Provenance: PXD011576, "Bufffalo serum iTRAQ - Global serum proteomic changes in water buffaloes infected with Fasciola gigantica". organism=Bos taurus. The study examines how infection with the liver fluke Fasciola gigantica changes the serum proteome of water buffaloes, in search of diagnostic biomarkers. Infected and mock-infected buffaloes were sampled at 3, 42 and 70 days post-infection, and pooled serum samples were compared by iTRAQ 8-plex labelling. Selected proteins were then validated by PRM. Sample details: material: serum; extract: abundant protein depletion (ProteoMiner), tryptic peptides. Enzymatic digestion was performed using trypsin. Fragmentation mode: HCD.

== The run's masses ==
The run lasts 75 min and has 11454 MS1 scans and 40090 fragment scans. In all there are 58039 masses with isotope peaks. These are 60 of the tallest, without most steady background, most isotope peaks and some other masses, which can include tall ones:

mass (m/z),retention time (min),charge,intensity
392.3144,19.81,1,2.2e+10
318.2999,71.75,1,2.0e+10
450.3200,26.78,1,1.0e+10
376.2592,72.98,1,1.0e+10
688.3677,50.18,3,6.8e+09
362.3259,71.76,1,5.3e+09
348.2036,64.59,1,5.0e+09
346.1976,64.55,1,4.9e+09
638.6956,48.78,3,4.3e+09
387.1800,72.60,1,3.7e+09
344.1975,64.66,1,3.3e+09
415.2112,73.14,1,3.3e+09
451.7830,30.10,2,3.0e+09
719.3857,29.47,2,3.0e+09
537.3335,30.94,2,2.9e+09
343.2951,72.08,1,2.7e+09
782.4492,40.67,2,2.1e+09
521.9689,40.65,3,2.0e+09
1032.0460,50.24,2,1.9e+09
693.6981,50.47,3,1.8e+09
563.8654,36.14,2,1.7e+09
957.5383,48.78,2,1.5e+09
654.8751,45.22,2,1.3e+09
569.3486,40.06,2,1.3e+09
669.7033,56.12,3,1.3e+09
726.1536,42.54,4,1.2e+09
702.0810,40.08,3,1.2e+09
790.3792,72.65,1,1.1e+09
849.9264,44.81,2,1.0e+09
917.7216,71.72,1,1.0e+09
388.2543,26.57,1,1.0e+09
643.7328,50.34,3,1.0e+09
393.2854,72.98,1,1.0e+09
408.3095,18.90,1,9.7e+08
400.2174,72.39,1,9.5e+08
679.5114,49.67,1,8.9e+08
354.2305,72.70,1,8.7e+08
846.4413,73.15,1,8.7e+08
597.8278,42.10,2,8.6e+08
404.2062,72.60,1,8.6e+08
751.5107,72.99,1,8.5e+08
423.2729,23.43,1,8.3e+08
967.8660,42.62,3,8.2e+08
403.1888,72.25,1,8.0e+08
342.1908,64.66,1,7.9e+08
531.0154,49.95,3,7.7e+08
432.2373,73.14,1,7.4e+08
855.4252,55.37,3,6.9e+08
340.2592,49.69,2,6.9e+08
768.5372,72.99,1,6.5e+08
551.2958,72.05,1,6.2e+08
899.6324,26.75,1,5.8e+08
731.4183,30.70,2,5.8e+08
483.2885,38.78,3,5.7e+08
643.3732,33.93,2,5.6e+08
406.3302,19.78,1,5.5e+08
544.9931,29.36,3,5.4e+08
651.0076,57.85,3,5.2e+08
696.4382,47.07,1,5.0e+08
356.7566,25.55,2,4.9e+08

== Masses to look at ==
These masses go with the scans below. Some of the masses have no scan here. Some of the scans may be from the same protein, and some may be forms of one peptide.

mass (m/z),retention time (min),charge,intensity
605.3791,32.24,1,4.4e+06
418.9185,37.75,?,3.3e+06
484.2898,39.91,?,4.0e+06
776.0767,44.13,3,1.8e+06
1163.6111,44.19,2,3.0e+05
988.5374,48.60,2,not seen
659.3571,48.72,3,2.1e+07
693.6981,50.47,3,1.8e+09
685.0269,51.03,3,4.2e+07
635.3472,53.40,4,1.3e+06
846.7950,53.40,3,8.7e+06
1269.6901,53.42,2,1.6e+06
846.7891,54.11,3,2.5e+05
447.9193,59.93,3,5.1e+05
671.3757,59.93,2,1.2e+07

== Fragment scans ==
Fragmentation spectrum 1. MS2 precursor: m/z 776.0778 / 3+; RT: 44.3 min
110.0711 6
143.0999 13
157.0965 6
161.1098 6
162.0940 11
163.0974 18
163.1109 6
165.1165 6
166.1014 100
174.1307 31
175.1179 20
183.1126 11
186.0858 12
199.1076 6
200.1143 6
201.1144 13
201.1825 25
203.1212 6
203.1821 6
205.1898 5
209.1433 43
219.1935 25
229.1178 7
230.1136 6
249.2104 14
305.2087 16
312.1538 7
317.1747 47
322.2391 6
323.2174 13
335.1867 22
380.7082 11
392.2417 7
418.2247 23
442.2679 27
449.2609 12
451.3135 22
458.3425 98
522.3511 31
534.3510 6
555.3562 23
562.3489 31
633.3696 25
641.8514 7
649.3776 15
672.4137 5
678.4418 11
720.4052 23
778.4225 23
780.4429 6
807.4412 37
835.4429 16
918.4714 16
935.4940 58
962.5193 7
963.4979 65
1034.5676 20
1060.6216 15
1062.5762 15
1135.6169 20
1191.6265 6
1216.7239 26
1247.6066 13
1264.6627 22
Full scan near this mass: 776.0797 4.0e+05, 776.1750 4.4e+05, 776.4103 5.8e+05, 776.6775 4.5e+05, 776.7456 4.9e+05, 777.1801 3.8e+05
Peak labels: y1 (175.1179); y5 (633.3696); y6 (720.4052); y7 (807.4412); y8 (935.4940); y9 (1034.5676); y10 (1135.6169); y11 (1264.6627); b1 (392.2417); b2 (449.2609); b3 (562.3489); b4 (649.3776); b5 (778.4225); b6 (835.4429); b7 (963.4979); b8 (1062.5762); b9 (1191.6265); y8-NH3 (918.4714); y11-NH3 (1247.6066); a3 (534.3510)
Peptide: [+304.2054]-SGISEGQVETVQSSPITFR
Assignment confidence: 99%
Alternative assignments: nothing close
Protein: Ig mu chain C region (A0A3Q1M032, Bos taurus)

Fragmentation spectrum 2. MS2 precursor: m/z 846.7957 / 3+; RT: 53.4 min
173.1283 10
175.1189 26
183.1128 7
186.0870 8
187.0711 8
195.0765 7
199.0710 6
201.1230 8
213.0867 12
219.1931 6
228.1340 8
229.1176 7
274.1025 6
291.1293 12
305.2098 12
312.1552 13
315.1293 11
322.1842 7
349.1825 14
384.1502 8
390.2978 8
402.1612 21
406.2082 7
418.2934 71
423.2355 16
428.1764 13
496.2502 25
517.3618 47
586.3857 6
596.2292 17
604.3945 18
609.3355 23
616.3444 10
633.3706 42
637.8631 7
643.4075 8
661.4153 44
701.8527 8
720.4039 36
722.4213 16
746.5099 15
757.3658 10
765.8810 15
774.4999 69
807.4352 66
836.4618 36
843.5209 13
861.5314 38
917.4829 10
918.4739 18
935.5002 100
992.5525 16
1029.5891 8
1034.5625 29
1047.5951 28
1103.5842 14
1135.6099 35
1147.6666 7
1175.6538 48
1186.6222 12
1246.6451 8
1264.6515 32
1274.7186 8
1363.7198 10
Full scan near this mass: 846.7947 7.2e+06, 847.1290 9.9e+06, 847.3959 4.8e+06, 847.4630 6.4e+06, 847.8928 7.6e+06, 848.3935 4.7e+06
Against scan 1, this peptide measures about 212.15 Da heavier. The peaks in common include scan 1's y1, y5, y6, y7, y8, y9, y10 and y11. Shifted by that mass: scan 1's b1 to 604.3945 (b3 here), b2 to 661.4153 (b4 here), b3 to 774.4999 (b5 here), b4 to 861.5314 (b6 here), b6 to 1047.5951 (b8 here).
Peak labels: y1 (175.1189); y2 (322.1842); y3 (423.2355); y5 (633.3706); y6 (720.4039); y7 (807.4352); y8 (935.5002); y9 (1034.5625); y10 (1135.6099); y11 (1264.6515); y12 (1363.7198); b1 (418.2934); b2 (517.3618); b3 (604.3945); b4 (661.4153); b5 (774.4999); b6 (861.5314); b8 (1047.5951); b9 (1175.6538); b10 (1274.7186); y3-NH3 (406.2082); y5-NH3 (616.3444); y8-H2O (917.4829); y8-NH3 (918.4739); y11-H2O (1246.6451); b3-H2O (586.3857); b4-H2O (643.4075); b6-H2O (843.5209); b8-H2O (1029.5891); a1 (390.2978); a5 (746.5099); a9 (1147.6666); internal-IS-CO (173.1283); internal-IS-H2O (183.1128); internal-GQ (186.0870); internal-EG (187.0711); internal-IS (201.1230); internal-QV (228.1340); internal-VE (229.1176); internal-SEG (274.1025); internal-EGQ (315.1293); internal-SEGQ (402.1612); cleaved tag (305.2098)
Peptide: [+304.2054]-IVSGISEGQVETVQSSPITFR
Assignment confidence: 99%
Alternative assignments: nothing close
Protein: Ig mu chain C region (A0A3Q1M032, Bos taurus)

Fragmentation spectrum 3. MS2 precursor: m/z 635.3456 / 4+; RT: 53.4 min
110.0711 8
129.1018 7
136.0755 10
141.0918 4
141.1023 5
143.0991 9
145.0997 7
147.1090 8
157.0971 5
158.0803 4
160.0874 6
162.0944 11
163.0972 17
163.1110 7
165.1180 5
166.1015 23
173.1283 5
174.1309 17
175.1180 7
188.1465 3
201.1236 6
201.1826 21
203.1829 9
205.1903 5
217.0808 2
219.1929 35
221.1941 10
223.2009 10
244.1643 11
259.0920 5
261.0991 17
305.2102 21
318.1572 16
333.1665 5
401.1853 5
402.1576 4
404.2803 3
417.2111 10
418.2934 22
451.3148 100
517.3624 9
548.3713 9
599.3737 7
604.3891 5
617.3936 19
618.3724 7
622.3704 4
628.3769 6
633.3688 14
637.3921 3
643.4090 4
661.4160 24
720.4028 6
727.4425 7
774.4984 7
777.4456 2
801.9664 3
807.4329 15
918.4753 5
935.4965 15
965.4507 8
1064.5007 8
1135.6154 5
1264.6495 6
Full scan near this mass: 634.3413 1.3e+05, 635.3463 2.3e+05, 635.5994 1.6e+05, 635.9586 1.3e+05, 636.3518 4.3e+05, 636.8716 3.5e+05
Same neutral mass as scan 2, in a different charge state and at about the same time. Shared peaks include that scan's b5, y1, y5, y6, y7, y8, y10 and y11.
Peak labels: y1 (175.1180); y5 (633.3688); y6 (720.4028); y7 (807.4329); y8 (935.4965); y10 (1135.6154); y11 (1264.6495); b1 (418.2934); b2 (517.3624); b3 (604.3891); b4 (661.4160); b5 (774.4984); b4-H2O (643.4090); internal-SEGQ (402.1576); cleaved tag (305.2102)
Peptide: [+304.2054]-IVSGISEGQVETVQSSPITFR
Assignment confidence: 99%
Alternative assignments: nothing close
Protein: Ig mu chain C region (A0A3Q1M032, Bos taurus)

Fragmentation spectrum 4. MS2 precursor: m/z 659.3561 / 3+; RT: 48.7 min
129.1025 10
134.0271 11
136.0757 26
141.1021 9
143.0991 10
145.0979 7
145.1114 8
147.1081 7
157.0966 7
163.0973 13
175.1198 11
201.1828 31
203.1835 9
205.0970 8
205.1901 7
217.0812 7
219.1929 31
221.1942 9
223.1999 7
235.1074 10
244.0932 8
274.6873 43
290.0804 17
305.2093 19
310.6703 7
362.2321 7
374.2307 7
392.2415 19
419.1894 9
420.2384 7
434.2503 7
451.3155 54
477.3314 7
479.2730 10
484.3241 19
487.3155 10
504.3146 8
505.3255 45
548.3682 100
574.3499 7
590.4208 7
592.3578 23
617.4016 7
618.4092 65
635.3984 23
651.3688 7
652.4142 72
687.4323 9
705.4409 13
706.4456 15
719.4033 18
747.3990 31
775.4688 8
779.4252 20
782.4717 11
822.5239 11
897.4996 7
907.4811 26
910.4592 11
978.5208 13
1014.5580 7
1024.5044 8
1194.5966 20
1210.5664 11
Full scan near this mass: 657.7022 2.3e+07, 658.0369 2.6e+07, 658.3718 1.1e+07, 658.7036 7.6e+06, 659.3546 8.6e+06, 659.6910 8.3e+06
Peak labels: y1 (451.3155); y2 (548.3682); y2 2+ (274.6873); y3 (635.3984); y4 (782.4717); y5 (897.4996); b1 (392.2415); b2 (505.3255); b3 (618.4092); b4 (779.4252); b5 (907.4811); b6 (978.5208); b8 (1194.5966); b2-H2O (487.3155); a2 (477.3314); a3 (590.4208); internal-TD (217.0812); internal-FS (235.1074); internal-C[+58.0055]Q (290.0804); cleaved tag (305.2093)
Peptide: [+304.2054]-SLIC[+58.0055]QATDFSPK[+304.2054]
Assignment confidence: 90%
Alternative assignments: nothing close
Protein: Ig mu chain C region (A0A3Q1M032, Bos taurus)

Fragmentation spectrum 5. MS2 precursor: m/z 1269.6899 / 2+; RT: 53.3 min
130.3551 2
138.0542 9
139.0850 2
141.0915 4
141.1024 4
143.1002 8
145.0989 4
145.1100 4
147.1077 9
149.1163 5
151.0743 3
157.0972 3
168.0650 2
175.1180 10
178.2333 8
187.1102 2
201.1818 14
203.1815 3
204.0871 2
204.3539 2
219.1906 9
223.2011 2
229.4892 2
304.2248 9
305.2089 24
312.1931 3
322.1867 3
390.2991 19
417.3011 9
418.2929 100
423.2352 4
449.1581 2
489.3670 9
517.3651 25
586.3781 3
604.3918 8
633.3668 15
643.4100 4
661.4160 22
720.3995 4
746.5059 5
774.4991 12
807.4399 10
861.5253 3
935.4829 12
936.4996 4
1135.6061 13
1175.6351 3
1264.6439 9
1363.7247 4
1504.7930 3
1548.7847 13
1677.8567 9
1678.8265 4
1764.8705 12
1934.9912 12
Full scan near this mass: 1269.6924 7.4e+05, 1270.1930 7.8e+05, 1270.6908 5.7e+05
Same neutral mass as scan 2, in a different charge state and at about the same time. The peaks in common include scan 2's y3, y5, y6, y7, y8, y10, y11 and y12.
Peak labels: y1 (175.1180); y2 (322.1867); y3 (423.2352); y5 (633.3668); y6 (720.3995); y7 (807.4399); y8 (935.4829); y10 (1135.6061); y11 (1264.6439); y12 (1363.7247); y14 (1548.7847); y15 (1677.8567); y16 (1764.8705); y18 (1934.9912); b1 (418.2929); b2 (517.3651); b3 (604.3918); b4 (661.4160); b5 (774.4991); b6 (861.5253); b9 (1175.6351); b12 (1504.7930); b3-H2O (586.3781); b4-H2O (643.4100); a1 (390.2991); a2 (489.3670); a5 (746.5059); internal-PIT (312.1931); cleaved tag (305.2089)
Peptide: [+304.2054]-IVSGISEGQVETVQSSPITFR
Assignment confidence: 99%
Alternative assignments: nothing close
Protein: Ig mu chain C region (A0A3Q1M032, Bos taurus)

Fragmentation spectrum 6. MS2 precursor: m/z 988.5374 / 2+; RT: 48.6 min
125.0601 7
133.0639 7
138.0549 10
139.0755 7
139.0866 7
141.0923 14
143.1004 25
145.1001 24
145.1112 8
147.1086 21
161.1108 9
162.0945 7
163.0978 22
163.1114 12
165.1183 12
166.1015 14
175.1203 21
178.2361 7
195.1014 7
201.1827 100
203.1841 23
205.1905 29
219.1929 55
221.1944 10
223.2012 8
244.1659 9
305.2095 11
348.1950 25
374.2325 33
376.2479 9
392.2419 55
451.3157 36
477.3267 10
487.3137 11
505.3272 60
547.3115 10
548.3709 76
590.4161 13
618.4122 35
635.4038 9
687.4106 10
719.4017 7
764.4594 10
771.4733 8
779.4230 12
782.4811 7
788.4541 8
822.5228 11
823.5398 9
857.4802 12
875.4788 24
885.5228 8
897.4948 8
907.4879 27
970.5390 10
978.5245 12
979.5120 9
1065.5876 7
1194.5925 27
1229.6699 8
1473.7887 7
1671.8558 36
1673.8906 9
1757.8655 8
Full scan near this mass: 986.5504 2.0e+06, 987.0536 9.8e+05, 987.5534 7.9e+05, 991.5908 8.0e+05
Same neutral mass as scan 4, at another charge and at about the same time. Recurring here: scan 4's b5, b6, b8, y1, y2, y3, y4 and y5.
Peak labels: y1 (451.3157); y2 (548.3709); y3 (635.4038); y4 (782.4811); y5 (897.4948); b1 (392.2419); b2 (505.3272); b3 (618.4122); b4 (779.4230); b5 (907.4879); b6 (978.5245); b8 (1194.5925); y4-H2O (764.4594); b2-H2O (487.3137); a2 (477.3267); a3 (590.4161); prec-H2O 2+ (979.5120); cleaved tag (305.2095)
Peptide: [+304.2054]-SLIC[+58.0055]QATDFSPK[+304.2054]
Assignment confidence: 90%
Alternative assignments: nothing close
Protein: Ig mu chain C region (A0A3Q1M032, Bos taurus)

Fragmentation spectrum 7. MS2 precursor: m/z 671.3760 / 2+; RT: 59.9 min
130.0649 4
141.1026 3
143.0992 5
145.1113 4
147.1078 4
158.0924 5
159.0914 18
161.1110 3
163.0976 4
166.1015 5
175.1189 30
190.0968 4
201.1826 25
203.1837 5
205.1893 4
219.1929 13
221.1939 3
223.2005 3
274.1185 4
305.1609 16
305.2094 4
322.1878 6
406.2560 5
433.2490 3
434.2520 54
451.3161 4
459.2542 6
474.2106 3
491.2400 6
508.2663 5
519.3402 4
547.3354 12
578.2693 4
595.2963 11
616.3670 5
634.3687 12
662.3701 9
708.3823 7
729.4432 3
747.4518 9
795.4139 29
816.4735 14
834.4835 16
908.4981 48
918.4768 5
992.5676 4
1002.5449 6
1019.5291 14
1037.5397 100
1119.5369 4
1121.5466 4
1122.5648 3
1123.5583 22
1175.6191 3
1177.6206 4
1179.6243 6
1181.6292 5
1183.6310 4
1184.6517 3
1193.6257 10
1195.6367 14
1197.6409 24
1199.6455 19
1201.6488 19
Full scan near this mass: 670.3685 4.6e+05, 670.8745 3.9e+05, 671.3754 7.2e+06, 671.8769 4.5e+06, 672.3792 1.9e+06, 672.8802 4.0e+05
Peak labels: y1 (175.1189); y2 (322.1878); y3 (508.2663); y4 (595.2963); y5 (708.3823); y6 (795.4139); y7 (908.4981); b1 (434.2520); b2 (547.3354); b3 (634.3687); b4 (747.4518); b5 (834.4835); y1-NH3 (158.0924); y2-NH3 (305.1609); y3-NH3 (491.2400); y4-NH3 (578.2693); b3-H2O (616.3670); b4-H2O (729.4432); b5-H2O (816.4735); b6-H2O (1002.5449); a1 (406.2560); a2 (519.3402); prec-H2O 2+ (662.3701); internal-SW (274.1185); Imm-W (159.0914); cleaved tag (305.2094)
Peptide: [+304.2054]-Q[+0.9840]ISLSWFR
Assignment confidence: 99%
Alternative assignments: nothing close
Protein: Ig mu chain C region (A0A3Q1M032, Bos taurus)

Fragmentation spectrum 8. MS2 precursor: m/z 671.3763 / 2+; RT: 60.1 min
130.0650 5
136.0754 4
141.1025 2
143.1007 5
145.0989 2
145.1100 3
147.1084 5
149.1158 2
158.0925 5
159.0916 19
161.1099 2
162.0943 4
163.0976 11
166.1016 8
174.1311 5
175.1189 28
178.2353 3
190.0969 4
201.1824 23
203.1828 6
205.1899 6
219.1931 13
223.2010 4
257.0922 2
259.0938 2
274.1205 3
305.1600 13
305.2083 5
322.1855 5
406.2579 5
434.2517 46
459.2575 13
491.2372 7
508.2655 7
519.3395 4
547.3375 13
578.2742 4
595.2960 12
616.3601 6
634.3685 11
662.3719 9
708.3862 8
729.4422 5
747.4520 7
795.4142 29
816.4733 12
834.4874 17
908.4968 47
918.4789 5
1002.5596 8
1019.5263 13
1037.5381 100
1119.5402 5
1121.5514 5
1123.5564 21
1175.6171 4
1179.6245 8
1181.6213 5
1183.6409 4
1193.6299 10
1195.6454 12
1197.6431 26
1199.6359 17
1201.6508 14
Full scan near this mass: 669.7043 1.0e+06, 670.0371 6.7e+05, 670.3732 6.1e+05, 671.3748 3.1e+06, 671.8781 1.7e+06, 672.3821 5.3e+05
Same precursor as scan 7 and at about the same time. Shared peaks include scan 7's b5, y1, y2, y3, y4, y5, y6 and y7.
Peak labels: y1 (175.1189); y2 (322.1855); y3 (508.2655); y4 (595.2960); y5 (708.3862); y6 (795.4142); y7 (908.4968); b1 (434.2517); b2 (547.3375); b3 (634.3685); b4 (747.4520); b5 (834.4874); y1-NH3 (158.0925); y2-NH3 (305.1600); y3-NH3 (491.2372); y4-NH3 (578.2742); b3-H2O (616.3601); b4-H2O (729.4422); b5-H2O (816.4733); b6-H2O (1002.5596); a1 (406.2579); a2 (519.3395); prec-H2O 2+ (662.3719); internal-SW (274.1205); Imm-W (159.0916)
Peptide: [+304.2054]-Q[+0.9840]ISLSWFR
Assignment confidence: 99%
Alternative assignments: nothing close
Protein: Ig mu chain C region (A0A3Q1M032, Bos taurus)

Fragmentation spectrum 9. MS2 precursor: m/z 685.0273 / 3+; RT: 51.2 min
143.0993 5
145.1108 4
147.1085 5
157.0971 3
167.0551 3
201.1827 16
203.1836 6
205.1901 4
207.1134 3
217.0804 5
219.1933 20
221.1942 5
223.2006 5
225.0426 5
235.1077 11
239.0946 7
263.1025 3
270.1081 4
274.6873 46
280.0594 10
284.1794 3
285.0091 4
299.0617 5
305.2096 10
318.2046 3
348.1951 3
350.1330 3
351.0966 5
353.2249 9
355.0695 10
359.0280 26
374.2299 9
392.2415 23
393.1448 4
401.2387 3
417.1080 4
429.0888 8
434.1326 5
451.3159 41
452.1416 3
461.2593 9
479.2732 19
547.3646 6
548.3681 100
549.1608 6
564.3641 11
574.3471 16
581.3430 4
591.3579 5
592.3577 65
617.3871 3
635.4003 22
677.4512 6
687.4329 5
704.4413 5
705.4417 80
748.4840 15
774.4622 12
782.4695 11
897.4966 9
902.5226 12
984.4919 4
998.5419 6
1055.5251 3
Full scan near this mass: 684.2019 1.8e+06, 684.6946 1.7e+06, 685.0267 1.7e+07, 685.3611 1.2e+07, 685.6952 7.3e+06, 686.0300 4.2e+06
Peak labels: y1 (451.3159); y2 (548.3681); y2 2+ (274.6873); y3 (635.4003); y3 2+ (318.2046); y4 (782.4695); y5 (897.4966); y6 (998.5419); b1 (392.2415); b2 (479.2732); b3 (592.3577); b4 (705.4417); b6 (984.4919); b7 (1055.5251); y3-H2O (617.3871); b2-H2O (461.2593); b3-H2O (574.3471); b4-H2O (687.4329); a3 (564.3641); a4 (677.4512); internal-FS-CO (207.1134); internal-TD (217.0804); internal-FS (235.1077); internal-DF (263.1025); internal-C[+47.9847]Q (280.0594); internal-DFS (350.1330); internal-C[+47.9847]QA (351.0966); internal-IC[+47.9847]Q (393.1448); internal-C[+47.9847]QAT (452.1416); cleaved tag (305.2096)
Peptide: [+304.2054]-SSLIC[+47.9847]QATDFSPK[+304.2054]
Assignment confidence: 40%
Alternative assignments: nothing close
Protein: Ig mu chain C region (A0A3Q1M032, Bos taurus), if the peptide is right

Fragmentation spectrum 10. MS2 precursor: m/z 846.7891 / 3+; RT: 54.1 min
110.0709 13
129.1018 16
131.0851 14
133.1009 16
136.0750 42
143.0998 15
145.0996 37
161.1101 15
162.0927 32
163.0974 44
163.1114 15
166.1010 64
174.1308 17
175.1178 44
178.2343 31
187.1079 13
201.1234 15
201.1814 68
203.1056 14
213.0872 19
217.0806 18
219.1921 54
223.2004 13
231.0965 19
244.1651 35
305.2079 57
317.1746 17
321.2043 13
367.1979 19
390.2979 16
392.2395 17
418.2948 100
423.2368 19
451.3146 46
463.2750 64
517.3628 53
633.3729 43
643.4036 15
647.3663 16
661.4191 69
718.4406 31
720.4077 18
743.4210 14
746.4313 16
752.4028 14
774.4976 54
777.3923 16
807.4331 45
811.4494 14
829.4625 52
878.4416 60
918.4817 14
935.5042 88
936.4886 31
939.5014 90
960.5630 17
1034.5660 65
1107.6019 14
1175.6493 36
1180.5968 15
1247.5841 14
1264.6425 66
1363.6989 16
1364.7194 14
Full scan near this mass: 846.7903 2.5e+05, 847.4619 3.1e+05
Same neutral mass as scan 3, in a different charge state. The peaks in common include scan 3's b4, b5, y1, y5, y6, y7, y8 and y11.
Peak labels: y1 (175.1178); y3 (423.2368); y5 (633.3729); y6 (720.4077); y7 (807.4331); y8 (935.5042); y9 (1034.5660); y11 (1264.6425); y12 (1363.6989); y17 2+ (939.5014); b1 (418.2948); b2 (517.3628); b4 (661.4191); b5 (774.4976); b9 (1175.6493); y8-NH3 (918.4817); b4-H2O (643.4036); a1 (390.2979); internal-VS (187.1079); internal-IS (201.1234); internal-ET-H2O (213.0872); internal-SE (217.0806); internal-ET (231.0965)
Peptide: [+304.2054]-IVSGISEGQVETVQSSPITFR
Assignment confidence: 99%
Alternative assignments: nothing close
Protein: Ig mu chain C region (A0A3Q1M032, Bos taurus)

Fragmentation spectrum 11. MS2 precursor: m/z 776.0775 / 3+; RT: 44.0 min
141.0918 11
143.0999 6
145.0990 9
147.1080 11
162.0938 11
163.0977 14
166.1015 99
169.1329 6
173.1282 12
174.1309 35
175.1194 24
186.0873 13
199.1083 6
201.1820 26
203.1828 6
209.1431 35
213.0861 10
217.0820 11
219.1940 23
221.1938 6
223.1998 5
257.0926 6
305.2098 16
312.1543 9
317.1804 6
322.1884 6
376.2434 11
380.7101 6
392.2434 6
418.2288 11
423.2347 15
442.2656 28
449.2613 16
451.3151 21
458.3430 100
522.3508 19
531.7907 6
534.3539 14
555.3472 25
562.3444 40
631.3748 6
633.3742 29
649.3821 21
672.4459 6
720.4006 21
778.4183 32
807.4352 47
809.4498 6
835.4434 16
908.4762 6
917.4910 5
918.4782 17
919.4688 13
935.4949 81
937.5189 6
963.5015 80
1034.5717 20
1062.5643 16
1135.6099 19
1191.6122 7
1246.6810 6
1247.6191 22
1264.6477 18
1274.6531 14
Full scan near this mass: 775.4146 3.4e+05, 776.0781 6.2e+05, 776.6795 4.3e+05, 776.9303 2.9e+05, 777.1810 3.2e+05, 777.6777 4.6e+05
Same precursor as scan 1 and at about the same time. The peaks in common include that scan's y1, y5, y6, y7, y8, y9, y10 and y11.
Peak labels: y1 (175.1194); y2 (322.1884); y3 (423.2347); y5 (633.3742); y6 (720.4006); y7 (807.4352); y8 (935.4949); y9 (1034.5717); y10 (1135.6099); y11 (1264.6477); b1 (392.2434); b2 (449.2613); b3 (562.3444); b4 (649.3821); b5 (778.4183); b6 (835.4434); b7 (963.5015); b8 (1062.5643); b9 (1191.6122); y8-H2O (917.4910); y8-NH3 (918.4782); y11-NH3 (1247.6191); b4-H2O (631.3748); b10-H2O (1274.6531); a3 (534.3539); internal-GQ (186.0873); internal-SE (217.0820); cleaved tag (305.2098)
Peptide: [+304.2054]-SGISEGQVETVQSSPITFR
Assignment confidence: 99%
Alternative assignments: nothing close
Protein: Ig mu chain C region (A0A3Q1M032, Bos taurus)

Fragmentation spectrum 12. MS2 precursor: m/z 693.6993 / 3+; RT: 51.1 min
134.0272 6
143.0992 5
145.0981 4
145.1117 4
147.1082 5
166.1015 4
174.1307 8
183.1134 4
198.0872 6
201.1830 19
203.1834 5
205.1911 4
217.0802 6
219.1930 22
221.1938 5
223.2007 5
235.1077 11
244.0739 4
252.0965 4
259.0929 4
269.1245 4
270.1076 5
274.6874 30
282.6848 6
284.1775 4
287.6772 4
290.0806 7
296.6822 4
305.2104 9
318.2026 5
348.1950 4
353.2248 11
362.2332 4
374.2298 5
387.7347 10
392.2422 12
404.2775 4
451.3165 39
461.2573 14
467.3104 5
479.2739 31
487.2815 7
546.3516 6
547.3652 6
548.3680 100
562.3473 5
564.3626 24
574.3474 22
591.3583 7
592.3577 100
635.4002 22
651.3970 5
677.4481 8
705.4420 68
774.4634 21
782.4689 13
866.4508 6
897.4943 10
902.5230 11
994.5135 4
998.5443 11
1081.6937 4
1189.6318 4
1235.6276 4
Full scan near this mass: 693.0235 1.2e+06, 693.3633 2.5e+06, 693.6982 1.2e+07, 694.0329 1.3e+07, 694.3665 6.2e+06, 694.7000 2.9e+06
Peak labels: none made
Peptide: no peptide assigned

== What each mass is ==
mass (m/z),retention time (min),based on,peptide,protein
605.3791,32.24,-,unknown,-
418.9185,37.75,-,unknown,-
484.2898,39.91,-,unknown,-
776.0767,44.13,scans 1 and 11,[+304.2054]-SGISEGQVETVQSSPITFR,Ig mu chain C region (A0A3Q1M032)
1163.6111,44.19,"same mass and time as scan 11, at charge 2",[+304.2054]-SGISEGQVETVQSSPITFR,Ig mu chain C region (A0A3Q1M032)
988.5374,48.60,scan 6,[+304.2054]-SLIC[+58.0055]QATDFSPK[+304.2054],Ig mu chain C region (A0A3Q1M032)
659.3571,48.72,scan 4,[+304.2054]-SLIC[+58.0055]QATDFSPK[+304.2054],Ig mu chain C region (A0A3Q1M032)
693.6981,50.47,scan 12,unknown,-
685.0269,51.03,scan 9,[+304.2054]-SSLIC[+47.9847]QATDFSPK[+304.2054] (only a guess),"Ig mu chain C region (A0A3Q1M032), if the peptide is right"
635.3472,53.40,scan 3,[+304.2054]-IVSGISEGQVETVQSSPITFR,Ig mu chain C region (A0A3Q1M032)
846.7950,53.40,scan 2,[+304.2054]-IVSGISEGQVETVQSSPITFR,Ig mu chain C region (A0A3Q1M032)
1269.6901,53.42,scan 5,[+304.2054]-IVSGISEGQVETVQSSPITFR,Ig mu chain C region (A0A3Q1M032)
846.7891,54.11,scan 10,[+304.2054]-IVSGISEGQVETVQSSPITFR,Ig mu chain C region (A0A3Q1M032)
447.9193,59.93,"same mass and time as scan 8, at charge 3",[+304.2054]-Q[+0.9840]ISLSWFR,Ig mu chain C region (A0A3Q1M032)
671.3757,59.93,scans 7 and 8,[+304.2054]-Q[+0.9840]ISLSWFR,Ig mu chain C region (A0A3Q1M032)

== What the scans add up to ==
- Scans 1, 2, 3, 4, 5, 6, 7, 8, 10 and 11: 4 peptides of Ig mu chain C region (A0A3Q1M032, Bos taurus). These scans cover residues 184-203 and 208-228 of its 503 residues. Scan 9 may belong here too.